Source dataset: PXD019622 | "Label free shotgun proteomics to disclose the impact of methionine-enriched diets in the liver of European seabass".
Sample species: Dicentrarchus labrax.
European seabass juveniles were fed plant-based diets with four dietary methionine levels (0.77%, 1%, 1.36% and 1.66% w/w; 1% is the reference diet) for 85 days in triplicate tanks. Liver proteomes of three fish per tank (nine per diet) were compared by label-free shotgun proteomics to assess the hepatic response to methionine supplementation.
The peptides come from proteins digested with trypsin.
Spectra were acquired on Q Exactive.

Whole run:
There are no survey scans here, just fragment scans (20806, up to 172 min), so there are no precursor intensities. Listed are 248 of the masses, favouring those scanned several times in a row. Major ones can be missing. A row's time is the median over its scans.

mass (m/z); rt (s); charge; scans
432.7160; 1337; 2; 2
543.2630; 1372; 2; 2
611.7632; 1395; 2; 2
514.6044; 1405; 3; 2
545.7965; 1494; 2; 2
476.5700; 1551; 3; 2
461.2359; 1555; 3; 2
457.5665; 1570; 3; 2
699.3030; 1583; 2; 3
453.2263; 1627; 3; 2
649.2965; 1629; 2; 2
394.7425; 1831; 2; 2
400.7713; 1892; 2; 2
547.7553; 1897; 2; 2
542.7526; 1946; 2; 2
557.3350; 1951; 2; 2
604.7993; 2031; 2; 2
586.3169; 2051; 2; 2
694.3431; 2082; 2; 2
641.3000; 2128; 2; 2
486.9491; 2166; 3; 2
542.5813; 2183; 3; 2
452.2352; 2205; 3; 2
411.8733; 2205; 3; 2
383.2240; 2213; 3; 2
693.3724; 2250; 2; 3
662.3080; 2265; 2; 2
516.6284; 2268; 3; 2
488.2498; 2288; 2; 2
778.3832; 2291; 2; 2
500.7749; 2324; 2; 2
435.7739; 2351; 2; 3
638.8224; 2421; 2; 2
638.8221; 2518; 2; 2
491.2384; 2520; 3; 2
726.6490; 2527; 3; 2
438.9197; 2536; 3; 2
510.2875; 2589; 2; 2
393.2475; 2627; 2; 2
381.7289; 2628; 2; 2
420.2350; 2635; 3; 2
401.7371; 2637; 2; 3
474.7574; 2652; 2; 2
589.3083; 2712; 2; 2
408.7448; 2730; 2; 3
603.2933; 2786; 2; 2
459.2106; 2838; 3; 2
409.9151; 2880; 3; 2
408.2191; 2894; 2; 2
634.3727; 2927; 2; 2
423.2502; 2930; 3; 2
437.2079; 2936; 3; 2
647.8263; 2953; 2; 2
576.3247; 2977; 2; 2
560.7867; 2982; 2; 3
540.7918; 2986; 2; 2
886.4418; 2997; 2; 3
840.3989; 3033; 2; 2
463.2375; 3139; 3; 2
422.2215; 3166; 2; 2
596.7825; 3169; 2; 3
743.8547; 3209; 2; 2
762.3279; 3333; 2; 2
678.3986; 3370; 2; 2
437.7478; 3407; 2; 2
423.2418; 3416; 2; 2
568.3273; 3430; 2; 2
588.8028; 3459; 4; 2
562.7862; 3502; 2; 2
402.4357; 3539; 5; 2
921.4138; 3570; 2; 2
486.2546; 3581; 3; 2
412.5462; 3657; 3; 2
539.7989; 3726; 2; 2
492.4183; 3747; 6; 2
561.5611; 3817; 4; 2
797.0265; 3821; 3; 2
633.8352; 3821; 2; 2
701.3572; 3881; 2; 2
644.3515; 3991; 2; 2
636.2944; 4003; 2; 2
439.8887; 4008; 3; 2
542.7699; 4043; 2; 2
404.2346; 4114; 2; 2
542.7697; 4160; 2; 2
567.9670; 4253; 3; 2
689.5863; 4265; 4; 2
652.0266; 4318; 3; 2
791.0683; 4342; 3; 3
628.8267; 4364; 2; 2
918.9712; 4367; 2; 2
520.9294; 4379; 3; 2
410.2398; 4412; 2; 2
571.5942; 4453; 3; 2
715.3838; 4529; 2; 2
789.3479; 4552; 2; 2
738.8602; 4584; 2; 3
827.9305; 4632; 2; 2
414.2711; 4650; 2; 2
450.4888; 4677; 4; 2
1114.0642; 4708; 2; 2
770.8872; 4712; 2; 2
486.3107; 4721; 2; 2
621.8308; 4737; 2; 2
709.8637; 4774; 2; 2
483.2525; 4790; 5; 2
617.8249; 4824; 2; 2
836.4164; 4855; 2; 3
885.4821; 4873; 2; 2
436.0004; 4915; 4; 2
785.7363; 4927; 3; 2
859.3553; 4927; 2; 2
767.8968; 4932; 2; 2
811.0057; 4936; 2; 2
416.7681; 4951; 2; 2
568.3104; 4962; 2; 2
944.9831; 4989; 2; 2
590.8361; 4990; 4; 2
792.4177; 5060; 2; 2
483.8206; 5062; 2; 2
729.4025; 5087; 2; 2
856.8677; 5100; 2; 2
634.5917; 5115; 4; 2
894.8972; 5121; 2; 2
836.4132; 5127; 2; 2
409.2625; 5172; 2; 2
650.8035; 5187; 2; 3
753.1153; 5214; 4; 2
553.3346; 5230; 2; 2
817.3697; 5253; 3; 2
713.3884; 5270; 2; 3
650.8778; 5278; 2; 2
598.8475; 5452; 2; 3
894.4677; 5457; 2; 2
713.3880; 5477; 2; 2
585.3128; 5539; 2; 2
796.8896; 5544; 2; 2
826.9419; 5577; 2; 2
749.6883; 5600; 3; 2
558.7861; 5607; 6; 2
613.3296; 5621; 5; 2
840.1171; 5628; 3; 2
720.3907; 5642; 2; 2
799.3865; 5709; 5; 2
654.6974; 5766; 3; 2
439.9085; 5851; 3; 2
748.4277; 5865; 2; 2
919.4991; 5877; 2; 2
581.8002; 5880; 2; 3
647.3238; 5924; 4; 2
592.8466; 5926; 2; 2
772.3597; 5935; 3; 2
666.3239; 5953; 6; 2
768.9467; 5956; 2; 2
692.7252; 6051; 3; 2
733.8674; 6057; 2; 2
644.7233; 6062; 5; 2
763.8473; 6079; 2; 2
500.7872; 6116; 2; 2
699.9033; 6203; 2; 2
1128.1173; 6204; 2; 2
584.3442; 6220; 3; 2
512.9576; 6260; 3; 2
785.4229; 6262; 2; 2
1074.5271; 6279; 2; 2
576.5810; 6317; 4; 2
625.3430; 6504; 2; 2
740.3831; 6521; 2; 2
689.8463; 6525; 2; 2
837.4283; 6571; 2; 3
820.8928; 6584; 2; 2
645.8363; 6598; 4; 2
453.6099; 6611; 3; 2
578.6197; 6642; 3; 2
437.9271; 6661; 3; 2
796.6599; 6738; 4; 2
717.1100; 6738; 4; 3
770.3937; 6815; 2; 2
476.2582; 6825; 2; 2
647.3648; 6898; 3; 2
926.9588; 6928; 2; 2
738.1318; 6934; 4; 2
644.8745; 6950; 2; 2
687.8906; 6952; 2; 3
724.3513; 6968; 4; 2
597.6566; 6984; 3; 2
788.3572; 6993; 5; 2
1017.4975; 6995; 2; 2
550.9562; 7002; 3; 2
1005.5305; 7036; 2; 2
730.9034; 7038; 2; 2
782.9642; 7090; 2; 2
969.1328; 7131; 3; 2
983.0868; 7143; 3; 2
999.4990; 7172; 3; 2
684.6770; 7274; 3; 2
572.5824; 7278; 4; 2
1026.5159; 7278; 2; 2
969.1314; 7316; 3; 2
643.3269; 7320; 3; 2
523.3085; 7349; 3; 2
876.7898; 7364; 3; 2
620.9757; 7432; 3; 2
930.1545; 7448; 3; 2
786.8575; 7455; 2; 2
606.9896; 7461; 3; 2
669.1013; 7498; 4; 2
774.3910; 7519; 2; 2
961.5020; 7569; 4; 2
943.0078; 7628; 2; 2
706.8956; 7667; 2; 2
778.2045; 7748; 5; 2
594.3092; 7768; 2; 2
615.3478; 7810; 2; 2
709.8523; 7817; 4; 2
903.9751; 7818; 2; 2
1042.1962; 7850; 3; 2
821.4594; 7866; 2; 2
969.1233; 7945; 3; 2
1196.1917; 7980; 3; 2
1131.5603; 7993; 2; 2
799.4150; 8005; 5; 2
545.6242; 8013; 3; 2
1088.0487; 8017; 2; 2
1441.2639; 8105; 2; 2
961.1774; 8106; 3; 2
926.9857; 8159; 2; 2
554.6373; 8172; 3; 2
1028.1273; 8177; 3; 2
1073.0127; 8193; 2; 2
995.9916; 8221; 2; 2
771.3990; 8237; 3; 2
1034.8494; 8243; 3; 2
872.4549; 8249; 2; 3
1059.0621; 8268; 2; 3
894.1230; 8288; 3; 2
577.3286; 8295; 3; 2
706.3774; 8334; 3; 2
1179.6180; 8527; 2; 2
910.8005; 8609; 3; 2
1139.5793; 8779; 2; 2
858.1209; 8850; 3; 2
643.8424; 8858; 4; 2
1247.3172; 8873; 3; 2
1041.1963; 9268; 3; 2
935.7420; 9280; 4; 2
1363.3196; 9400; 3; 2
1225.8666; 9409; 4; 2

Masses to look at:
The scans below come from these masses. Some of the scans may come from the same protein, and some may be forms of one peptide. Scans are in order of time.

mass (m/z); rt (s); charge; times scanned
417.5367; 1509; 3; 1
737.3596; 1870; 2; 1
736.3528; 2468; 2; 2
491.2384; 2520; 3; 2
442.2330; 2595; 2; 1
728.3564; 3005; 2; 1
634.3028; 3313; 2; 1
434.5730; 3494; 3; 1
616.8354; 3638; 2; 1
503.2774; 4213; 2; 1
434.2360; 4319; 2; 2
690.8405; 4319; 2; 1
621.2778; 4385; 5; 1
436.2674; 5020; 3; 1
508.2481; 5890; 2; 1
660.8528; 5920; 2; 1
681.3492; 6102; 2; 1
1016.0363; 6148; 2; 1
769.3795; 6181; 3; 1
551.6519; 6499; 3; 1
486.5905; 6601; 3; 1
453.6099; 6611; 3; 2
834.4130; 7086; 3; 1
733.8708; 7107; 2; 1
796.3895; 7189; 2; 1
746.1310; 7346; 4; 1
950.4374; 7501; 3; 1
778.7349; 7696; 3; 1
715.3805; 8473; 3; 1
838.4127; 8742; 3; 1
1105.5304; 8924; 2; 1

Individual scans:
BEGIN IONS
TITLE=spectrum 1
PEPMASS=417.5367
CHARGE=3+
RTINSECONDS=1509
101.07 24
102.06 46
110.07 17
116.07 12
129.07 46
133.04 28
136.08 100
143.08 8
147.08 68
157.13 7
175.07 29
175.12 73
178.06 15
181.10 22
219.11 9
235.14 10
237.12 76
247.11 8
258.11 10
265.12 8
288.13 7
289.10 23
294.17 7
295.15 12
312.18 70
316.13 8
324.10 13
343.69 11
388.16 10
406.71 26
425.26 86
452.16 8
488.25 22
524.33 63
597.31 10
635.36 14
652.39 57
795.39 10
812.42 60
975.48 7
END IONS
Peptide matches:
1. SSTYC[Carbamidomethyl]QVIHR, 0.99
Peak identities:
| m/z | ion |
|---|---|
| 101.07 | Q immonium |
| 110.07 | H immonium |
| 133.04 | C(cam) immonium |
| 136.08 | Y immonium |
| 147.08 | a(2) |
| 175.07 | b(2) |
| 175.12 | y(1) |
| 237.12 | int(TY-28) |
| 247.11 | int(TY-18) |
| 258.11 | b(3)-18 |
| 265.12 | int(TY) |
| 289.10 | int(C[Carbamidomethyl]Q) |
| 294.17 | y(2)-18 |
| 295.15 | y(2)-17 |
| 312.18 | y(2) |
| 324.10 | int(YC[Carbamidomethyl]) |
| 388.16 | int(C[Carbamidomethyl]QV) |
| 406.71 | y(6)^2 |
| 425.26 | y(3) |
| 452.16 | int(YC[Carbamidomethyl]Q) |
| 488.25 | y(7)^2 |
| 524.33 | y(4) |
| 635.36 | y(5)-17 |
| 652.39 | y(5) |
| 795.39 | y(6)-17 |
| 812.42 | y(6) |
| 975.48 | y(7) |

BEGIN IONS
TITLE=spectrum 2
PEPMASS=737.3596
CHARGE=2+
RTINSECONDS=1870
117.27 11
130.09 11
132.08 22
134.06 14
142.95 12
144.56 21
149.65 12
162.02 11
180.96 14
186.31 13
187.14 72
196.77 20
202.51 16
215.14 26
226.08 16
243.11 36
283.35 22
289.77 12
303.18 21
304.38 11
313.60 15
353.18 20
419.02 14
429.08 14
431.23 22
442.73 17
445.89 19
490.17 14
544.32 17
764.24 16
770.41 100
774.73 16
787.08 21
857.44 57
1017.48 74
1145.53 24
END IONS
Peptide matches:
1. TLNQC[Carbamidomethyl]SPELQQR, 0.99
Peak identities:
| m/z | ion |
|---|---|
| 187.14 | a(2) |
| 215.14 | b(2) |
| 243.11 | int(NQ) |
| 303.18 | y(2) |
| 431.23 | y(3) |
| 490.17 | int(NQC[Carbamidomethyl]S) |
| 544.32 | y(4) |
| 770.41 | y(6) |
| 857.44 | y(7) |
| 1017.48 | y(8) |
| 1145.53 | y(9) |

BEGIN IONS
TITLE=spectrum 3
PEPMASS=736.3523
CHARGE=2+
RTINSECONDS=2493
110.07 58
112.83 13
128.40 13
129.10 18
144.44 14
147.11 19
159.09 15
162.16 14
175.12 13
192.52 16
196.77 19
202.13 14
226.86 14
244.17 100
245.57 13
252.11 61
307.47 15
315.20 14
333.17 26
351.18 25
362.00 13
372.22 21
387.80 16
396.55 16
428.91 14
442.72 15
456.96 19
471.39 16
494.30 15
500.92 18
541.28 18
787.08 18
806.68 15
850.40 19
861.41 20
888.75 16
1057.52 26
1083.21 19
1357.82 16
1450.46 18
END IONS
Peptide matches:
1. HNVM[Oxidation]ISSEWGAPK, 0.99
Peak identities:
| m/z | ion |
|---|---|
| 110.07 | H immonium |
| 129.10 | y(1)-18 |
| 147.11 | y(1) |
| 159.09 | W immonium |
| 244.17 | y(2) |
| 252.11 | b(2) |
| 315.20 | y(3) |
| 333.17 | b(3)-18 |
| 351.18 | b(3) |
| 372.22 | y(4) |
| 541.28 | y(5)-17 |
| 850.40 | b(8)-64 |
| 861.41 | y(8) |

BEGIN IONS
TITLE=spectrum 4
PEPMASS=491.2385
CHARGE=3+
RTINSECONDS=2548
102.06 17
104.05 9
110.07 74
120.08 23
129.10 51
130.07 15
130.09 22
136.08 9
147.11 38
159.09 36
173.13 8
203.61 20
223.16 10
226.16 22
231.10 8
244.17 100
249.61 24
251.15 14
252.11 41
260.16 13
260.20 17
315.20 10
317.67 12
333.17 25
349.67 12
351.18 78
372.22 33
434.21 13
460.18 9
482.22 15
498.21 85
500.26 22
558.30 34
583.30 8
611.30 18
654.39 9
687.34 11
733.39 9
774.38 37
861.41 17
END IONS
The same neutral mass as scan 3, in a different charge state. The peaks in common include scan 3's b(2), b(3), y(1), y(2), y(3), y(4) and y(8).
Peptide matches:
1. HNVM[Oxidation]ISSEWGAPK, 0.99
Peak identities:
| m/z | ion |
|---|---|
| 102.06 | E immonium |
| 104.05 | M immonium |
| 110.07 | H immonium |
| 129.10 | y(1)-18 |
| 130.09 | y(1)-17 |
| 147.11 | y(1) |
| 159.09 | W immonium |
| 226.16 | y(2)-18 |
| 244.17 | y(2) |
| 249.61 | b(4)^2 |
| 252.11 | b(2) |
| 315.20 | y(3) |
| 333.17 | b(3)-18 |
| 349.67 | b(6)^2 |
| 351.18 | b(3) |
| 372.22 | y(4) |
| 434.21 | b(4)-64 |
| 460.18 | int(SEWG) |
| 498.21 | b(4) |
| 558.30 | y(5) |
| 583.30 | a(5) |
| 611.30 | b(5) |
| 687.34 | y(6) |
| 774.38 | y(7) |
| 861.41 | y(8) |

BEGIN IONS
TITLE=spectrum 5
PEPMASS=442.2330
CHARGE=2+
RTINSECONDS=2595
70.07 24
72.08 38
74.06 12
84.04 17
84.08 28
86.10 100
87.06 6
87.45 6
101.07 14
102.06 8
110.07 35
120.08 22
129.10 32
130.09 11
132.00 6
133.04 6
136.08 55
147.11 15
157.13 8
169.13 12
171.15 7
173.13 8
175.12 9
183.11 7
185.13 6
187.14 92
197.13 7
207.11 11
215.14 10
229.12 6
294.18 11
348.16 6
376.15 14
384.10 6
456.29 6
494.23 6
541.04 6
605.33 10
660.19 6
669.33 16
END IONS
Peptide matches:
1. TIM[Oxidation]EVFK, 0.90
Peak identities:
| m/z | ion |
|---|---|
| 72.08 | V immonium |
| 74.06 | a(1) |
| 84.04 | E-18 immonium |
| 84.08 | K-17 immonium |
| 86.10 | L/I immonium |
| 102.06 | E immonium |
| 120.08 | F immonium |
| 129.10 | y(1)-18 |
| 130.09 | y(1)-17 |
| 147.11 | y(1) |
| 187.14 | a(2) |
| 197.13 | b(2)-18 |
| 215.14 | b(2) |
| 229.12 | int(EV) |
| 294.18 | y(2) |
| 376.15 | int(M[Oxidation]EV) |
| 605.33 | y(5)-64 |
| 669.33 | y(5) |

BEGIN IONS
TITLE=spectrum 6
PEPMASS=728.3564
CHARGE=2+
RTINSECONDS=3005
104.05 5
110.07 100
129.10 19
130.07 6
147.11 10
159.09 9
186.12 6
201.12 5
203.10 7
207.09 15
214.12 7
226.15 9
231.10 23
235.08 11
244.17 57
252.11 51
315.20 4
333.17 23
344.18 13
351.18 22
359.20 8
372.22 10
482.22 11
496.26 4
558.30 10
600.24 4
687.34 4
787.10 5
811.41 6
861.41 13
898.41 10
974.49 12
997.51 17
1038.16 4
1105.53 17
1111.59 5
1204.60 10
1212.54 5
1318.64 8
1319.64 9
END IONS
Against scan 3, the neutral mass is about 15.99 Da lighter. Recurring here: that scan's b(2), b(3), y(1), y(2), y(3), y(4) and y(8).
Peptide matches:
1. HNVMISSEWGAPK, 0.99
Peak identities:
| m/z | ion |
|---|---|
| 104.05 | M immonium |
| 110.07 | H immonium |
| 129.10 | y(1)-18 |
| 147.11 | y(1) |
| 159.09 | W immonium |
| 186.12 | int(NV-28) |
| 201.12 | int(IS) |
| 214.12 | int(NV) |
| 226.15 | y(2)-18 |
| 235.08 | b(2)-17 |
| 244.17 | y(2) |
| 252.11 | b(2) |
| 315.20 | y(3) |
| 333.17 | b(3)-18 |
| 351.18 | b(3) |
| 372.22 | y(4) |
| 482.22 | b(4) |
| 558.30 | y(5) |
| 687.34 | y(6) |
| 861.41 | y(8) |
| 898.41 | b(8) |
| 974.49 | y(9) |
| 1105.53 | y(10) |
| 1204.60 | y(11) |
| 1212.54 | b(11) |
| 1318.64 | y(12) |
| 1319.64 | y(12) isotope |

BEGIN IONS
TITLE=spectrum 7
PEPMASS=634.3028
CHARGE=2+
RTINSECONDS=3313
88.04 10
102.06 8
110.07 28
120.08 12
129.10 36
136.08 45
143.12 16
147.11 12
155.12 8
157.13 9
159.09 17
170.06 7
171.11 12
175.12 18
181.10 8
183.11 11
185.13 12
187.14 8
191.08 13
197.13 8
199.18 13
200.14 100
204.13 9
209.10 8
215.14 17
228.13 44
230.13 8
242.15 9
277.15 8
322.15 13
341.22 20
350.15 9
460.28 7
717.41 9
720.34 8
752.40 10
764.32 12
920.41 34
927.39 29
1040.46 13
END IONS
Peptide matches:
1. NLIYENMENK, 0.90
Peak identities:
| m/z | ion |
|---|---|
| 102.06 | E immonium |
| 129.10 | y(1)-18 |
| 136.08 | Y immonium |
| 147.11 | y(1) |
| 200.14 | a(2) |
| 228.13 | b(2) |
| 277.15 | int(IY) |
| 341.22 | b(3) |
| 764.32 | y(6) |
| 927.39 | y(7) |
| 1040.46 | y(8) |

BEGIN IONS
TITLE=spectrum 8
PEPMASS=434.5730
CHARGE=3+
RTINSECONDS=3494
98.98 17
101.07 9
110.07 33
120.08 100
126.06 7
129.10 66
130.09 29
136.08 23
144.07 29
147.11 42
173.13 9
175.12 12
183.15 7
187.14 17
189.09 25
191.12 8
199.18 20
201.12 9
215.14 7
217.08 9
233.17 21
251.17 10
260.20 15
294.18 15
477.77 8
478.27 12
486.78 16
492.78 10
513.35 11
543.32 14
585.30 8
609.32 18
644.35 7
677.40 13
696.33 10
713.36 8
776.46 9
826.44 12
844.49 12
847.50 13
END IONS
Peptide matches:
1. DTIQAVREELK, 0.99
Peak identities:
| m/z | ion |
|---|---|
| 101.07 | Q immonium |
| 129.10 | y(1)-18 |
| 130.09 | y(1)-17 |
| 147.11 | y(1) |
| 189.09 | a(2) |
| 217.08 | b(2) |
| 260.20 | y(2) |
| 477.77 | y(8)-18^2 |
| 478.27 | y(8)-17^2 |
| 486.78 | y(8)^2 |
| 543.32 | y(9)^2 |
| 844.49 | y(7) |

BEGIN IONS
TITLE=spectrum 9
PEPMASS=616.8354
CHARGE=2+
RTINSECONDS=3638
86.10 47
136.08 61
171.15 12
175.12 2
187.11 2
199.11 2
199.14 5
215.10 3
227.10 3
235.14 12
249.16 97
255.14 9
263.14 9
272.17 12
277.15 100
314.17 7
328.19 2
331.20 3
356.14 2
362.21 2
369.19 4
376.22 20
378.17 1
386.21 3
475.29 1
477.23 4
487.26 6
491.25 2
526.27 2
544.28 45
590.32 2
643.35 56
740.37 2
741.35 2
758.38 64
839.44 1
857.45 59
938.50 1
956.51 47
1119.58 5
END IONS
Peptide matches:
1. IYVVDVGTNPR, 0.99
Peak identities:
| m/z | ion |
|---|---|
| 86.10 | L/I immonium |
| 136.08 | Y immonium |
| 171.15 | int(VV-28) |
| 175.12 | y(1) |
| 187.11 | int(VD-28) |
| 199.14 | int(VV) |
| 215.10 | int(VD) |
| 235.14 | int(YV-28) |
| 249.16 | a(2) |
| 255.14 | y(2)-17 |
| 263.14 | int(YV) |
| 272.17 | y(2) |
| 277.15 | b(2) |
| 314.17 | int(VVD) |
| 362.21 | int(YVV) |
| 369.19 | y(3)-17 |
| 376.22 | b(3) |
| 386.21 | y(3) |
| 475.29 | b(4) |
| 477.23 | int(YVVD) |
| 487.26 | y(4) |
| 526.27 | y(5)-18 |
| 544.28 | y(5) |
| 590.32 | b(5) |
| 643.35 | y(6) |
| 740.37 | y(7)-18 |
| 741.35 | y(7)-17 |
| 758.38 | y(7) |
| 839.44 | y(8)-18 |
| 857.45 | y(8) |
| 938.50 | y(9)-18 |
| 956.51 | y(9) |
| 1119.58 | y(10) |

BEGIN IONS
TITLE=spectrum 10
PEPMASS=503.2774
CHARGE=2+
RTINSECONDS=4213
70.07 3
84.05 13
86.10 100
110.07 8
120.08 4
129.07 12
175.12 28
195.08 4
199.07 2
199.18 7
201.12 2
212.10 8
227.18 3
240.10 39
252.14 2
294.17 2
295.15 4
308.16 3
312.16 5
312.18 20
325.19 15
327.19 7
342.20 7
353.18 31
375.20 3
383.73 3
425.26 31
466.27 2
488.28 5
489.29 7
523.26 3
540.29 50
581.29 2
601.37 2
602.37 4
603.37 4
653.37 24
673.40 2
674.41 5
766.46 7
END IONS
Peptide matches:
1. [Gln->pyro-Glu]-QQLLDIHR, 0.99
Peak identities:
| m/z | ion |
|---|---|
| 84.05 | a(1) |
| 86.10 | L/I immonium |
| 110.07 | H immonium |
| 175.12 | y(1) |
| 199.18 | int(LL-28) |
| 212.10 | a(2) |
| 227.18 | int(LL) |
| 240.10 | b(2) |
| 294.17 | y(2)-18 |
| 295.15 | y(2)-17 |
| 312.18 | y(2) |
| 325.19 | a(3) |
| 327.19 | y(5)^2 |
| 342.20 | int(LLD) |
| 353.18 | b(3) |
| 383.73 | y(6)^2 |
| 425.26 | y(3) |
| 466.27 | b(4) |
| 523.26 | y(4)-17 |
| 540.29 | y(4) |
| 581.29 | b(5) |
| 653.37 | y(5) |
| 766.46 | y(6) |

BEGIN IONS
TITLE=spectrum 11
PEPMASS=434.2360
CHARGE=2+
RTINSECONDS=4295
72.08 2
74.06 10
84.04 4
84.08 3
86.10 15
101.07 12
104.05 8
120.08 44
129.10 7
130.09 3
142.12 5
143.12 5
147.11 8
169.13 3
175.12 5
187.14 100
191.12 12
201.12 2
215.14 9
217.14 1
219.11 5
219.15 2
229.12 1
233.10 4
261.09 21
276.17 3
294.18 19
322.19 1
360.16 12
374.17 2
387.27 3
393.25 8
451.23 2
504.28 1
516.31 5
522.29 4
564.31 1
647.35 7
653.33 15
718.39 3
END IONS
Compared with scan 5, this peptide measures about 15.99 Da lighter. Recurring here: that scan's b(2), y(1) and y(2). Moved by the same mass: scan 5's y(5) to 653.33.
Peptide matches:
1. TIMEVFK, 0.99
Peak identities:
| m/z | ion |
|---|---|
| 72.08 | V immonium |
| 74.06 | a(1) |
| 84.04 | E-18 immonium |
| 84.08 | K-17 immonium |
| 86.10 | L/I immonium |
| 104.05 | M immonium |
| 120.08 | F immonium |
| 129.10 | y(1)-18 |
| 130.09 | y(1)-17 |
| 147.11 | y(1) |
| 187.14 | a(2) |
| 201.12 | int(EV-28) |
| 215.14 | b(2) |
| 229.12 | int(EV) |
| 233.10 | int(ME-28) |
| 261.09 | int(ME) |
| 276.17 | y(2)-18 |
| 294.18 | y(2) |
| 360.16 | int(MEV) |
| 374.17 | int(IME) |
| 393.25 | y(3) |
| 504.28 | y(4)-18 |
| 522.29 | y(4) |
| 653.33 | y(5) |

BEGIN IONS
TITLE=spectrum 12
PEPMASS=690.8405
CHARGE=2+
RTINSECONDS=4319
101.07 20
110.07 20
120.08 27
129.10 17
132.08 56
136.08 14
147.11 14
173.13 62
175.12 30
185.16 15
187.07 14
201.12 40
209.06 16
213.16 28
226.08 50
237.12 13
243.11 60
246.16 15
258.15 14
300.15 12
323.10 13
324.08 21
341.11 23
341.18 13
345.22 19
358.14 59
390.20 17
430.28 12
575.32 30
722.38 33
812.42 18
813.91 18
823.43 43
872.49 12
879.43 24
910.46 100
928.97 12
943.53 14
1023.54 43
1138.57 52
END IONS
Peptide matches:
1. NQDLSTFTEVAR, 0.99
Peak identities:
| m/z | ion |
|---|---|
| 101.07 | Q immonium |
| 120.08 | F immonium |
| 173.13 | int(LS-28) |
| 175.12 | y(1) |
| 201.12 | int(LS) |
| 226.08 | b(2)-17 |
| 243.11 | b(2) |
| 246.16 | y(2) |
| 300.15 | int(EVA) |
| 341.11 | b(3)-17 |
| 345.22 | y(3) |
| 358.14 | b(3) |
| 575.32 | y(5) |
| 722.38 | y(6) |
| 823.43 | y(7) |
| 910.46 | y(8) |
| 1023.54 | y(9) |
| 1138.57 | y(10) |

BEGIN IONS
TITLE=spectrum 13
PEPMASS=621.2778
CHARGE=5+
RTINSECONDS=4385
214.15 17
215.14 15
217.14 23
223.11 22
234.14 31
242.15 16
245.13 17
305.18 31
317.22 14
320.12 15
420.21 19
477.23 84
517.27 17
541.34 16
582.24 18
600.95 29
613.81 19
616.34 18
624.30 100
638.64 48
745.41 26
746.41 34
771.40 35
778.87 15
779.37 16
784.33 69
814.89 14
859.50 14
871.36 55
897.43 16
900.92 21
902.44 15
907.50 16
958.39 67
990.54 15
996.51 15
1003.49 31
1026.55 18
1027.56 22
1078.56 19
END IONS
Peptide matches:
1. LPM[Oxidation]PNLRDELHHSGWNAC[Carbamidomethyl]SSC[Carbamidomethyl]FGDASK, 0.90
Peak identities:
| m/z | ion |
|---|---|
| 234.14 | y(2) |
| 305.18 | y(3) |
| 320.12 | int(FGD) |
| 420.21 | y(4) |
| 477.23 | y(5) |
| 624.30 | y(6) |
| 638.64 | b(16)^3 |
| 784.33 | y(7) |
| 871.36 | y(8) |
| 958.39 | y(9) |

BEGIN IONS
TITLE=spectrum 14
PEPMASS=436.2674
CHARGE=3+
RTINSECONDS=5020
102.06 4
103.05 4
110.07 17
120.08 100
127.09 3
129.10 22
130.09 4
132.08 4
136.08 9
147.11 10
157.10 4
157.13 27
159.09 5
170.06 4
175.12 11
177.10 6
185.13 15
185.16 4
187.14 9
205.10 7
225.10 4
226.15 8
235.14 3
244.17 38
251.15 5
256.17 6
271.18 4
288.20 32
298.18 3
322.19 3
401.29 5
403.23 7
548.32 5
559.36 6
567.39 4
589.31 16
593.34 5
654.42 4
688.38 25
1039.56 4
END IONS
Peptide matches:
1. FGVVLHSPLIPK, 0.99
Peak identities:
| m/z | ion |
|---|---|
| 110.07 | H immonium |
| 120.08 | F immonium |
| 129.10 | y(1)-18 |
| 130.09 | y(1)-17 |
| 147.11 | y(1) |
| 157.10 | int(GV) |
| 177.10 | a(2) |
| 205.10 | b(2) |
| 225.10 | int(HS) |
| 226.15 | y(2)-18 |
| 244.17 | y(2) |
| 251.15 | int(LH) |
| 256.17 | int(GVV) |
| 298.18 | int(SPL) |
| 403.23 | b(4) |
| 567.39 | y(5) |
| 654.42 | y(6) |

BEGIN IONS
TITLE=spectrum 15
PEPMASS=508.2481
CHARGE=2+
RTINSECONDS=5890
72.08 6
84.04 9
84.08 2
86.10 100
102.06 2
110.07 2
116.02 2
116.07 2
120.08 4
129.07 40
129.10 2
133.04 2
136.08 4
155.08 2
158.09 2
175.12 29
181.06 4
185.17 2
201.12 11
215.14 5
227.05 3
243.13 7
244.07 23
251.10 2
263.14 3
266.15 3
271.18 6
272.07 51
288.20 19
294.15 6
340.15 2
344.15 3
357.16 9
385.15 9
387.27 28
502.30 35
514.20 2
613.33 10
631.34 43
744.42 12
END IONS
Peptide matches:
1. [Gln->pyro-Glu]-QC[Carbamidomethyl]IEDVIR, 0.99
Peak identities:
| m/z | ion |
|---|---|
| 72.08 | V immonium |
| 84.04 | a(1) |
| 86.10 | L/I immonium |
| 102.06 | E immonium |
| 133.04 | C(cam) immonium |
| 158.09 | y(1)-17 |
| 175.12 | y(1) |
| 215.14 | int(IE-28) |
| 243.13 | int(IE) |
| 244.07 | a(2) |
| 271.18 | y(2)-17 |
| 272.07 | b(2) |
| 288.20 | y(2) |
| 344.15 | int(EDV) |
| 357.16 | a(3) |
| 385.15 | b(3) |
| 387.27 | y(3) |
| 502.30 | y(4) |
| 514.20 | b(4) |
| 613.33 | y(5)-18 |
| 631.34 | y(5) |
| 744.42 | y(6) |

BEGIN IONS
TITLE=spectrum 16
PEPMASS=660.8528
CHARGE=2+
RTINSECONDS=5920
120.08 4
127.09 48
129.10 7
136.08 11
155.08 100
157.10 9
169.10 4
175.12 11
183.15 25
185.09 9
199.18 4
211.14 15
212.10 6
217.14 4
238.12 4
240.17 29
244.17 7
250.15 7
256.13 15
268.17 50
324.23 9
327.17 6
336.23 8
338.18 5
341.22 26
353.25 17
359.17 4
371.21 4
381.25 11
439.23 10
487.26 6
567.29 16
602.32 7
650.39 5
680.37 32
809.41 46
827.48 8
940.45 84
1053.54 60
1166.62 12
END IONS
Peptide matches:
1. GPILMELQTYR, 0.90
2. GPIIMELQTYR, 0.05
Mass alone cannot separate the I and L versions.
Peak identities, taking the likeliest candidate:
| m/z | ion |
|---|---|
| 127.09 | a(2) |
| 136.08 | Y immonium |
| 155.08 | b(2) |
| 175.12 | y(1) |
| 183.15 | int(PI-28) |
| 211.14 | int(PI) |
| 240.17 | a(3) |
| 250.15 | b(3)-18 |
| 268.17 | b(3) |
| 324.23 | int(PIL) |
| 338.18 | y(2) |
| 353.25 | a(4) |
| 381.25 | b(4) |
| 439.23 | y(3) |
| 567.29 | y(4) |
| 680.37 | y(5) |
| 809.41 | y(6) |
| 940.45 | y(7) |
| 1053.54 | y(8) |
| 1166.62 | y(9) |

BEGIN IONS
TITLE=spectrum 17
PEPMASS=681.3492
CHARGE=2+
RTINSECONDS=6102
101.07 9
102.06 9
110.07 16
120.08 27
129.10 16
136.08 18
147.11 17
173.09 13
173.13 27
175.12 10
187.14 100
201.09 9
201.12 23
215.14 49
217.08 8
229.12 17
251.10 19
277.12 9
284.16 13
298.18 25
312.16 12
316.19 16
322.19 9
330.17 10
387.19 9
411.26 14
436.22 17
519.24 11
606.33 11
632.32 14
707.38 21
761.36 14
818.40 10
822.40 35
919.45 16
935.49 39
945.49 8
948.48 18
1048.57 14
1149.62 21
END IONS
Peptide matches:
1. LDTLTWLNEEK, 0.99
Peak identities:
| m/z | ion |
|---|---|
| 102.06 | E immonium |
| 129.10 | y(1)-18 |
| 147.11 | y(1) |
| 201.12 | a(2) |
| 229.12 | b(2) |
| 312.16 | b(3)-18 |
| 330.17 | b(3) |
| 387.19 | y(3)-18 |
| 519.24 | y(4) |
| 632.32 | y(5) |
| 818.40 | y(6) |
| 919.45 | y(7) |

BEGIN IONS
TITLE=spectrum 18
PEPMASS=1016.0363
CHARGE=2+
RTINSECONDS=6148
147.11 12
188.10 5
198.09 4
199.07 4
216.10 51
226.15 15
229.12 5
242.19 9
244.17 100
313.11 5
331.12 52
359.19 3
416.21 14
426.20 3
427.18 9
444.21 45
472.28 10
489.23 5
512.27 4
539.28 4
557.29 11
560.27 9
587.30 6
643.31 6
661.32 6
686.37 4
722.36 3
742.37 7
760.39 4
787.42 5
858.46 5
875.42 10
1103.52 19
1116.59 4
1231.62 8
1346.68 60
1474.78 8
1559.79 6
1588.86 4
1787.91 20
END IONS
Peptide matches:
1. NTDILKPDYLATVDIDPK, 0.99
Peak identities:
| m/z | ion |
|---|---|
| 147.11 | y(1) |
| 188.10 | a(2) |
| 198.09 | b(2)-18 |
| 199.07 | b(2)-17 |
| 216.10 | b(2) |
| 226.15 | y(2)-18 |
| 229.12 | int(DI) |
| 242.19 | int(LK) |
| 244.17 | y(2) |
| 313.11 | b(3)-18 |
| 331.12 | b(3) |
| 359.19 | y(3) |
| 416.21 | a(4) |
| 426.20 | b(4)-18 |
| 427.18 | b(4)-17 |
| 444.21 | b(4) |
| 472.28 | y(4) |
| 489.23 | int(PDYL) |
| 539.28 | b(5)-18 |
| 557.29 | b(5) |
| 560.27 | int(PDYLA) |
| 587.30 | y(5) |
| 661.32 | int(PDYLAT) |
| 686.37 | y(6) |
| 787.42 | y(7) |
| 858.46 | y(8) |
| 1116.59 | y(10)-18 |
| 1231.62 | y(11)-18 |
| 1346.68 | y(12) |
| 1474.78 | y(13) |
| 1559.79 | b(14) |
| 1787.91 | b(16) |

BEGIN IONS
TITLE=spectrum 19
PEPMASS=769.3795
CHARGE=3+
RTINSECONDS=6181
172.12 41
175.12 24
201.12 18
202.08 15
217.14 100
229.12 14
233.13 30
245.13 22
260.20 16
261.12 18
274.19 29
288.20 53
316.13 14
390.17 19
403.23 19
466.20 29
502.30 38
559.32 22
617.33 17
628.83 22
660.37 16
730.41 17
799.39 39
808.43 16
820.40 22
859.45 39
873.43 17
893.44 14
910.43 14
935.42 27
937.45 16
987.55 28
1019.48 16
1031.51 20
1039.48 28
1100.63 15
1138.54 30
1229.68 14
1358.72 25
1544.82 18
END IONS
Peptide matches:
1. MLSNNMASVEELKEIDVEVR, 0.90
Peak identities:
| m/z | ion |
|---|---|
| 175.12 | y(1) |
| 201.12 | int(LS) |
| 202.08 | int(SN) |
| 217.14 | a(2) |
| 229.12 | int(VE) |
| 245.13 | b(2) |
| 274.19 | y(2) |
| 316.13 | int(SNN) |
| 403.23 | y(3) |
| 502.30 | y(4) |
| 617.33 | y(5) |
| 730.41 | y(6) |
| 808.43 | y(14)^2 |
| 859.45 | y(7) |
| 987.55 | y(8) |
| 1031.51 | y(18)^2 |
| 1100.63 | y(9) |
| 1229.68 | y(10) |
| 1358.72 | y(11) |
| 1544.82 | y(13) |

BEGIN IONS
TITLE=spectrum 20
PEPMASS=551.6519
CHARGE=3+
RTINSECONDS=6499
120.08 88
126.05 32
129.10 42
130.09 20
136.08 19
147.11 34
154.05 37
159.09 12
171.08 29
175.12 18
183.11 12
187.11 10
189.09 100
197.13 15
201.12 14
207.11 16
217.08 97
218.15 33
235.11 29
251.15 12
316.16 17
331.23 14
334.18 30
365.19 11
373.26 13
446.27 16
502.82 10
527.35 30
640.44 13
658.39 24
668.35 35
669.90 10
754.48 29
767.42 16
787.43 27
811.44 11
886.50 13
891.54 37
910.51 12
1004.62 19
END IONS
Peptide matches:
1. SEVSFVIHNLPVLAK, 0.99
Peak identities:
| m/z | ion |
|---|---|
| 120.08 | F immonium |
| 129.10 | y(1)-18 |
| 130.09 | y(1)-17 |
| 147.11 | y(1) |
| 187.11 | int(VS) |
| 189.09 | a(2) |
| 197.13 | int(PV) |
| 201.12 | y(2)-17 |
| 207.11 | int(SF-28) |
| 217.08 | b(2) |
| 218.15 | y(2) |
| 235.11 | int(SF) |
| 251.15 | int(IH) |
| 316.16 | int(VSF-18) |
| 331.23 | y(3) |
| 334.18 | int(VSF) |
| 365.19 | int(IHN) |
| 446.27 | y(8)^2 |
| 502.82 | y(9)^2 |
| 527.35 | y(5) |
| 640.44 | y(6) |
| 754.48 | y(7) |
| 891.54 | y(8) |
| 1004.62 | y(9) |

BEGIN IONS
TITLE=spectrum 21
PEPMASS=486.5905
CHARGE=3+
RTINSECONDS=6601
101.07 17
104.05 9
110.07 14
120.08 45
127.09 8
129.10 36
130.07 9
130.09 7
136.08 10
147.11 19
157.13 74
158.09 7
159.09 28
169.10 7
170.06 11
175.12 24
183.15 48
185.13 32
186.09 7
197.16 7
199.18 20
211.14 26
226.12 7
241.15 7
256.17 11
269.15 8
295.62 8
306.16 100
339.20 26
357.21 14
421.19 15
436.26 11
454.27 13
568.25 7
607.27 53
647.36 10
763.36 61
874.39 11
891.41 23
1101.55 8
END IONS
Peptide matches:
1. AIATPIQGVWDMR, 0.99
Peak identities:
| m/z | ion |
|---|---|
| 101.07 | Q immonium |
| 104.05 | M immonium |
| 157.13 | a(2) |
| 158.09 | y(1)-17 |
| 159.09 | W immonium |
| 175.12 | y(1) |
| 183.15 | int(PI-28) |
| 185.13 | b(2) |
| 186.09 | int(QG) |
| 211.14 | int(PI) |
| 256.17 | b(3) |
| 295.62 | y(4)-17^2 |
| 306.16 | y(2) |
| 339.20 | b(4)-18 |
| 357.21 | b(4) |
| 421.19 | y(3) |
| 436.26 | b(5)-18 |
| 454.27 | b(5) |
| 607.27 | y(4) |
| 763.36 | y(6) |
| 874.39 | y(7)-17 |
| 891.41 | y(7) |
| 1101.55 | y(9) |

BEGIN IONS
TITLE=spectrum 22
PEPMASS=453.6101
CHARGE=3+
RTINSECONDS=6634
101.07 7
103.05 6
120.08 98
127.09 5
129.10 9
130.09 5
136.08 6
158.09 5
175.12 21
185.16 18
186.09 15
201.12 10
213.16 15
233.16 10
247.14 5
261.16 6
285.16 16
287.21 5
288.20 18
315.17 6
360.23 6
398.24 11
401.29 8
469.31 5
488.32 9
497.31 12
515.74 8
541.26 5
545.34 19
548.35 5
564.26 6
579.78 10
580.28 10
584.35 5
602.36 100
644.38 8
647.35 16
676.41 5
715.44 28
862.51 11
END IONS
Peptide matches:
1. LVGQVFLGGSIIR, 0.99
Peak identities:
| m/z | ion |
|---|---|
| 101.07 | Q immonium |
| 120.08 | F immonium |
| 158.09 | y(1)-17 |
| 175.12 | y(1) |
| 185.16 | a(2) |
| 186.09 | int(GQ) |
| 201.12 | int(SI) |
| 213.16 | b(2) |
| 233.16 | int(FL-28) |
| 247.14 | int(VF) |
| 261.16 | int(FL) |
| 285.16 | int(VGQ) |
| 288.20 | y(2) |
| 315.17 | int(LGGS) |
| 360.23 | int(VFL) |
| 398.24 | b(4) |
| 401.29 | y(3) |
| 469.31 | a(5) |
| 488.32 | y(4) |
| 497.31 | b(5) |
| 545.34 | y(5) |
| 584.35 | y(6)-18 |
| 602.36 | y(6) |
| 644.38 | b(6) |
| 715.44 | y(7) |
| 862.51 | y(8) |

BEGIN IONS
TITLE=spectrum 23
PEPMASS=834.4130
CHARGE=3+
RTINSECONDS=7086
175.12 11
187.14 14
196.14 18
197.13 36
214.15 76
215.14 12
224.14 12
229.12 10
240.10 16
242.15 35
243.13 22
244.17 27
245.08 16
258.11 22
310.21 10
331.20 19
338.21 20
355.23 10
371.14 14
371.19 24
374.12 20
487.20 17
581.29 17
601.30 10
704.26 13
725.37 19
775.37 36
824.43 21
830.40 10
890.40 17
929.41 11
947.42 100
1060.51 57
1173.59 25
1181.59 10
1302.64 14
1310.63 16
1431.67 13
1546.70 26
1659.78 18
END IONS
Peptide matches: none found

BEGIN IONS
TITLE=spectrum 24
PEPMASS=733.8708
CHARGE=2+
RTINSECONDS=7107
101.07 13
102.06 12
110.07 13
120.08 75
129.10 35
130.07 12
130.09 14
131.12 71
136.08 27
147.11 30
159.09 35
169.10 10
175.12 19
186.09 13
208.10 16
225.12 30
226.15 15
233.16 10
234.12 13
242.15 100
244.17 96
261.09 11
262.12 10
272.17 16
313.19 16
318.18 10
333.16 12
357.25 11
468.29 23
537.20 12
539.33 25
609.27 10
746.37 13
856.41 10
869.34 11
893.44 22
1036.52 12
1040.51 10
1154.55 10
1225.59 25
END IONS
Peptide matches:
1. LQANFFEMEIPK, 0.99
Peak identities:
| m/z | ion |
|---|---|
| 101.07 | Q immonium |
| 102.06 | E immonium |
| 120.08 | F immonium |
| 129.10 | y(1)-18 |
| 130.09 | y(1)-17 |
| 147.11 | y(1) |
| 186.09 | int(AN) |
| 225.12 | b(2)-17 |
| 226.15 | y(2)-18 |
| 234.12 | int(NF-28) |
| 242.15 | b(2) |
| 244.17 | y(2) |
| 261.09 | int(EM) |
| 262.12 | int(NF) |
| 313.19 | b(3) |
| 333.16 | int(ANF) |
| 357.25 | y(3) |
| 537.20 | int(FEME) |
| 746.37 | y(6) |
| 893.44 | y(7) |
| 1040.51 | y(8) |
| 1154.55 | y(9) |
| 1225.59 | y(10) |

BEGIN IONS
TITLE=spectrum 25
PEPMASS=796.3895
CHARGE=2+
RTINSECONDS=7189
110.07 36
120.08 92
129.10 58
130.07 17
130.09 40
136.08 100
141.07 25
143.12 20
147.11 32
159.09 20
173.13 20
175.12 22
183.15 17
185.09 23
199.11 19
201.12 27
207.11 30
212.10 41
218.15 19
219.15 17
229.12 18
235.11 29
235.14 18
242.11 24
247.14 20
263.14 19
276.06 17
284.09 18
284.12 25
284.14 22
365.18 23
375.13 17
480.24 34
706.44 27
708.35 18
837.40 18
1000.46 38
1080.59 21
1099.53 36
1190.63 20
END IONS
Peptide matches: no confident match

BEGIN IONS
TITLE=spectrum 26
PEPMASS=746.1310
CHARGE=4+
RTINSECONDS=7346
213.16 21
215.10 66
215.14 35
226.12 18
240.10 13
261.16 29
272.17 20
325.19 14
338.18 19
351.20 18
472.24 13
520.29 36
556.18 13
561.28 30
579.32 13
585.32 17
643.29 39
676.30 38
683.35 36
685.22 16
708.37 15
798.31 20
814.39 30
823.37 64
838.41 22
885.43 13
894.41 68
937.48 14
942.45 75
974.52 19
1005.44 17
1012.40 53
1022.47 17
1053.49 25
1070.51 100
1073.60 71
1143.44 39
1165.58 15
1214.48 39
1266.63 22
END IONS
Peptide matches:
1. LTEQIFNKVPGITC[Carbamidomethyl]NPVQGAMYTFPR, 0.99
Peak identities:
| m/z | ion |
|---|---|
| 215.14 | b(2) |
| 272.17 | y(2) |
| 325.19 | int(PVQ) |
| 472.24 | b(4) |
| 520.29 | y(4) |
| 585.32 | b(5) |
| 643.29 | int(PGITC[Carbamidomethyl]N) |
| 683.35 | y(5) |
| 814.39 | y(6) |
| 885.43 | y(7) |
| 942.45 | y(8) |
| 974.52 | b(8) |
| 1070.51 | y(9) |
| 1073.60 | b(9) |
| 1266.63 | y(11) |

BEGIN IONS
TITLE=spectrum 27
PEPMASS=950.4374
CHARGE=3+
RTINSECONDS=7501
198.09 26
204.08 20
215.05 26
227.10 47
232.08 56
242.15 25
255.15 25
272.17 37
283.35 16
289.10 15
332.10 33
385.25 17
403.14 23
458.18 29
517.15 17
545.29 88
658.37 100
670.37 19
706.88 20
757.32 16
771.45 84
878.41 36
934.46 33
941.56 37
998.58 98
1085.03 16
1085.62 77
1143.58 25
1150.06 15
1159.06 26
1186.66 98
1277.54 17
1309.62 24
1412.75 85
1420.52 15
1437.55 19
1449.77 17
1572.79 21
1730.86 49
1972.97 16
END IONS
Peptide matches:
1. AC[Carbamidomethyl]GNMFGLMHGTC[Carbamidomethyl]PETSGGLLIC[Carbamidomethyl]LPR, 0.99
Peak identities:
| m/z | ion |
|---|---|
| 204.08 | a(2) |
| 227.10 | int(PE) |
| 232.08 | b(2) |
| 255.15 | y(2)-17 |
| 272.17 | y(2) |
| 289.10 | b(3) |
| 332.10 | int(C[Carbamidomethyl]GN) |
| 385.25 | y(3) |
| 403.14 | b(4) |
| 517.15 | b(5)-17 |
| 545.29 | y(4) |
| 658.37 | y(5) |
| 706.88 | y(13)^2 |
| 771.45 | y(6) |
| 934.46 | y(17)^2 |
| 941.56 | y(8) |
| 998.58 | y(9) |
| 1085.03 | y(20)^2 |
| 1085.62 | y(10) |
| 1150.06 | y(21)-17^2 |
| 1186.66 | y(11) |
| 1309.62 | y(24)^2 |
| 1412.75 | y(13) |
| 1420.52 | b(13)-17 |
| 1437.55 | b(13) |
| 1572.79 | y(14) |
| 1730.86 | y(16) |

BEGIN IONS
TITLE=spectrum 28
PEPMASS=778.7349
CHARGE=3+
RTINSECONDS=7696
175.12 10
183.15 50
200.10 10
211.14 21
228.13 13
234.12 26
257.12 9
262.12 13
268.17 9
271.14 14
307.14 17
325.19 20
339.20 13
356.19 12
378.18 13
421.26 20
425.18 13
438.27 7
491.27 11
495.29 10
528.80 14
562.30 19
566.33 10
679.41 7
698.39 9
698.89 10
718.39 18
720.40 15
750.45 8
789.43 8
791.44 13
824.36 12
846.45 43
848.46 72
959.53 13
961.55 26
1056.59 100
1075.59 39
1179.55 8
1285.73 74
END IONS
Peptide matches:
1. NFYGGN[Deamidated]GIVGAQVPLGAGVALAC[Carbamidomethyl]K, 0.90
Peak identities:
| m/z | ion |
|---|---|
| 228.13 | int(VGA) |
| 234.12 | a(2) |
| 257.12 | int(GAQ) |
| 262.12 | b(2) |
| 268.17 | int(PLG) |
| 307.14 | y(2) |
| 325.19 | int(QVP) |
| 339.20 | int(PLGA) |
| 356.19 | int(VGAQ) |
| 378.18 | y(3) |
| 425.18 | b(3) |
| 438.27 | int(QVPL) |
| 491.27 | y(4) |
| 495.29 | int(PLGAGV) |
| 528.80 | y(11)^2 |
| 562.30 | y(5) |
| 718.39 | y(7) |
| 789.43 | y(8) |
| 824.36 | b(8) |
| 846.45 | y(9) |
| 959.53 | y(10) |
| 1056.59 | y(11) |
| 1179.55 | b(12) |

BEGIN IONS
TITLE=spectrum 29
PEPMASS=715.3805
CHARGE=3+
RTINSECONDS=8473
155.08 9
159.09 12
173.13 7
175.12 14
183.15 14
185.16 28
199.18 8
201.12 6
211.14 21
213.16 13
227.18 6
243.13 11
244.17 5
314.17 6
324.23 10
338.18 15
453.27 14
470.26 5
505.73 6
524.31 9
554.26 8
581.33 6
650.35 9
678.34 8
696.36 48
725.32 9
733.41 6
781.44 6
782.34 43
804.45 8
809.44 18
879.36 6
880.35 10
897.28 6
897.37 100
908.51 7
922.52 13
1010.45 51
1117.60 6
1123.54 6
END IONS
Peptide matches: unknown

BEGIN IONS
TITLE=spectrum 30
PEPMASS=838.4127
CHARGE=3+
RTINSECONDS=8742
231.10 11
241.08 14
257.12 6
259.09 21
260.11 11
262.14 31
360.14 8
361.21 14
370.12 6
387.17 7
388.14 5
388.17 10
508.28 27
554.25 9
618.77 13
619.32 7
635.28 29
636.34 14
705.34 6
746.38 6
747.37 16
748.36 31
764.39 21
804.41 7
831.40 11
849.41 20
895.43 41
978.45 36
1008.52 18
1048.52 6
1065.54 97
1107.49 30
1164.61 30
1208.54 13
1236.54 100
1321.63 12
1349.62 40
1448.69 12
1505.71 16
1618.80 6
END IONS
Peptide matches:
1. FRSEDITEEELVGLMQQFVDK, 0.99
Peak identities:
| m/z | ion |
|---|---|
| 231.10 | int(TE) |
| 241.08 | int(EE-18) |
| 257.12 | int(QQ) |
| 259.09 | int(EE) |
| 260.11 | int(MQ) |
| 262.14 | y(2) |
| 360.14 | int(TEE) |
| 361.21 | y(3) |
| 370.12 | int(EEE-18) |
| 388.14 | int(EEE) |
| 388.17 | int(MQQ) |
| 508.28 | y(4) |
| 554.25 | b(9)^2 |
| 618.77 | b(10)^2 |
| 635.28 | b(5) |
| 636.34 | y(5) |
| 746.38 | y(6)-18 |
| 747.37 | y(6)-17 |
| 748.36 | b(6) |
| 764.39 | y(6) |
| 831.40 | b(7)-18 |
| 849.41 | b(7) |
| 895.43 | y(7) |
| 978.45 | b(8) |
| 1008.52 | y(8) |
| 1048.52 | y(9)-17 |
| 1065.54 | y(9) |
| 1107.49 | b(9) |
| 1164.61 | y(10) |
| 1208.54 | a(10) |
| 1236.54 | b(10) |
| 1321.63 | a(11) |
| 1349.62 | b(11) |
| 1448.69 | b(12) |
| 1505.71 | b(13) |
| 1618.80 | b(14) |

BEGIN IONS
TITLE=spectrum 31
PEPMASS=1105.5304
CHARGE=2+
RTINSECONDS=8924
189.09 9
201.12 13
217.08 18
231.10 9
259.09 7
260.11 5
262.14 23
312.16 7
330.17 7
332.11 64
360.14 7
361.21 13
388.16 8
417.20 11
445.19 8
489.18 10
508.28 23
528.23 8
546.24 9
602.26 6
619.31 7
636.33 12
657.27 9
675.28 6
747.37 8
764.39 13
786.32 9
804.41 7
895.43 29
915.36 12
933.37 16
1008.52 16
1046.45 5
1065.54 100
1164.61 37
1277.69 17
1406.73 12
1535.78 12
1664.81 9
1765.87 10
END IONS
Relative to scan 30, this peptide measures about 303.17 Da lighter. Recurring here: that scan's y(3), y(4), y(5), y(6), y(7), y(8), y(9) and y(10). Moved by the same mass: that scan's b(5) to 332.11 (b(3) here), b(6) to 445.19 (b(4) here), b(7) to 546.24 (b(5) here), b(8) to 675.28 (b(6) here), b(10) to 933.37 (b(8) here).
Peptide matches:
1. SEDITEEELVGLMQQFVDK, 0.99
Peak identities:
| m/z | ion |
|---|---|
| 189.09 | a(2) |
| 217.08 | b(2) |
| 231.10 | int(TE) |
| 259.09 | int(EE) |
| 260.11 | int(MQ) |
| 262.14 | y(2) |
| 312.16 | int(DIT-18) |
| 330.17 | int(DIT) |
| 332.11 | b(3) |
| 360.14 | int(TEE) |
| 361.21 | y(3) |
| 388.16 | int(MQQ) |
| 417.20 | a(4) |
| 445.19 | b(4) |
| 489.18 | int(TEEE) |
| 508.28 | y(4) |
| 528.23 | b(5)-18 |
| 546.24 | b(5) |
| 619.31 | y(5)-17 |
| 636.33 | y(5) |
| 657.27 | b(6)-18 |
| 675.28 | b(6) |
| 747.37 | y(6)-17 |
| 764.39 | y(6) |
| 786.32 | b(7)-18 |
| 895.43 | y(7) |
| 915.36 | b(8)-18 |
| 933.37 | b(8) |
| 1008.52 | y(8) |
| 1046.45 | b(9) |
| 1065.54 | y(9) |
| 1164.61 | y(10) |
| 1277.69 | y(11) |
| 1406.73 | y(12) |
| 1535.78 | y(13) |
| 1664.81 | y(14) |
| 1765.87 | y(15) |

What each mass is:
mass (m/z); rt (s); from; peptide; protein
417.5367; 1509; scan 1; SSTYC[Carbamidomethyl]QVIHR; selenbp1
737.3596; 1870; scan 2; TLNQC[Carbamidomethyl]SPELQQR; cbr1
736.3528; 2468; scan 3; HNVM[Oxidation]ISSEWGAPK; selenbp1
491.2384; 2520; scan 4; HNVM[Oxidation]ISSEWGAPK; selenbp1
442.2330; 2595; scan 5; TIM[Oxidation]EVFK; gsta.1
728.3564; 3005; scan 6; HNVMISSEWGAPK; selenbp1
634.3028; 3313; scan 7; NLIYENMENK; Plakophilin-3 (A0A8C4FFY5)
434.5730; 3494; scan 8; DTIQAVREELK; srp68
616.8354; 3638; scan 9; IYVVDVGTNPR; selenbp1
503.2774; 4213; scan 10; [Gln->pyro-Glu]-QQLLDIHR; Multifunctional fusion protein (A0A8P4G655)
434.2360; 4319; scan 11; TIMEVFK; gsta.1
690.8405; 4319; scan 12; NQDLSTFTEVAR; Plakophilin-3 (A0A8C4FFY5)
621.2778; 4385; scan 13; LPM[Oxidation]PNLRDELHHSGWNAC[Carbamidomethyl]SSC[Carbamidomethyl]FGDASK; selenbp1
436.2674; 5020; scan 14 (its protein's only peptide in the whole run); FGVVLHSPLIPK; arylamine N-acetyltransferase (A0A8P4G610) (rests on one peptide)
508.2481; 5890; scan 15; [Gln->pyro-Glu]-QC[Carbamidomethyl]IEDVIR; si:ch211-217a12.1
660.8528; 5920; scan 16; GPILMELQTYR; pdha1a
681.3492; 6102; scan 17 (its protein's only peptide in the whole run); LDTLTWLNEEK; ppp6r2b (rests on one peptide)
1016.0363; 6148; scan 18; NTDILKPDYLATVDIDPK; selenbp1
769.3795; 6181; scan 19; MLSNNMASVEELKEIDVEVR; pdha1a
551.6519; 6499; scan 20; SEVSFVIHNLPVLAK; sephs1
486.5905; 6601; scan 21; AIATPIQGVWDMR; AGO2
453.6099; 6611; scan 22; LVGQVFLGGSIIR; selenbp1
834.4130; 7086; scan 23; no label; -
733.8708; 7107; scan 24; LQANFFEMEIPK; AGO2
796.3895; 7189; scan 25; no label; -
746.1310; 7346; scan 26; LTEQIFNKVPGITC[Carbamidomethyl]NPVQGAMYTFPR; si:ch211-217a12.1
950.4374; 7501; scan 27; AC[Carbamidomethyl]GNMFGLMHGTC[Carbamidomethyl]PETSGGLLIC[Carbamidomethyl]LPR; sephs1
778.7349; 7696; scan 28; NFYGGN[Deamidated]GIVGAQVPLGAGVALAC[Carbamidomethyl]K; pdha1a
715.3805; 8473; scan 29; no label; -
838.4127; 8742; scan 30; FRSEDITEEELVGLMQQFVDK; cbr1
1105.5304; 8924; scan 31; SEDITEEELVGLMQQFVDK; cbr1

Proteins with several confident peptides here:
- Scans 1, 3, 4, 6, 9, 13, 18 and 22: 6 peptides of Methanethiol oxidase (selenbp1, A0A8C4DN00). These scans cover residues 50-104, 119-129, 211-223 and 361-373 of its 488 residues.
- Scans 2, 30 and 31: 3 peptides of carbonyl reductase (NADPH) (cbr1, A0A1L2DSA5). These scans cover residues 144-176 of its 275 residues.
- Scans 7 and 12: 2 peptides of Plakophilin-3 (A0A8C4FFY5). These scans cover residues 458-467 and 651-662 of its 868 residues.
- Scans 15 and 26: 2 peptides of Alanine aminotransferase 1 (si:ch211-217a12.1, A0A8C4NQU9). These scans cover residues 306-313 and 445-470 of its 549 residues.
- Scans 16, 19 and 28: 3 peptides of Pyruvate dehydrogenase E1 component subunit alpha (pdha1a, A0A8C4E3L1). These scans cover residues 159-182, 278-288 and 324-343 of its 390 residues.
- Scans 20 and 27: 2 peptides of Selenide, water dikinase 1 (sephs1, A0A8P4G184). These scans cover residues 284-298 and 305-330 of its 426 residues.
- Scans 21 and 24: 2 peptides of Protein argonaute-2 (AGO2, A0A8C4ENB0). These scans cover residues 86-97 and 470-482 of its 903 residues.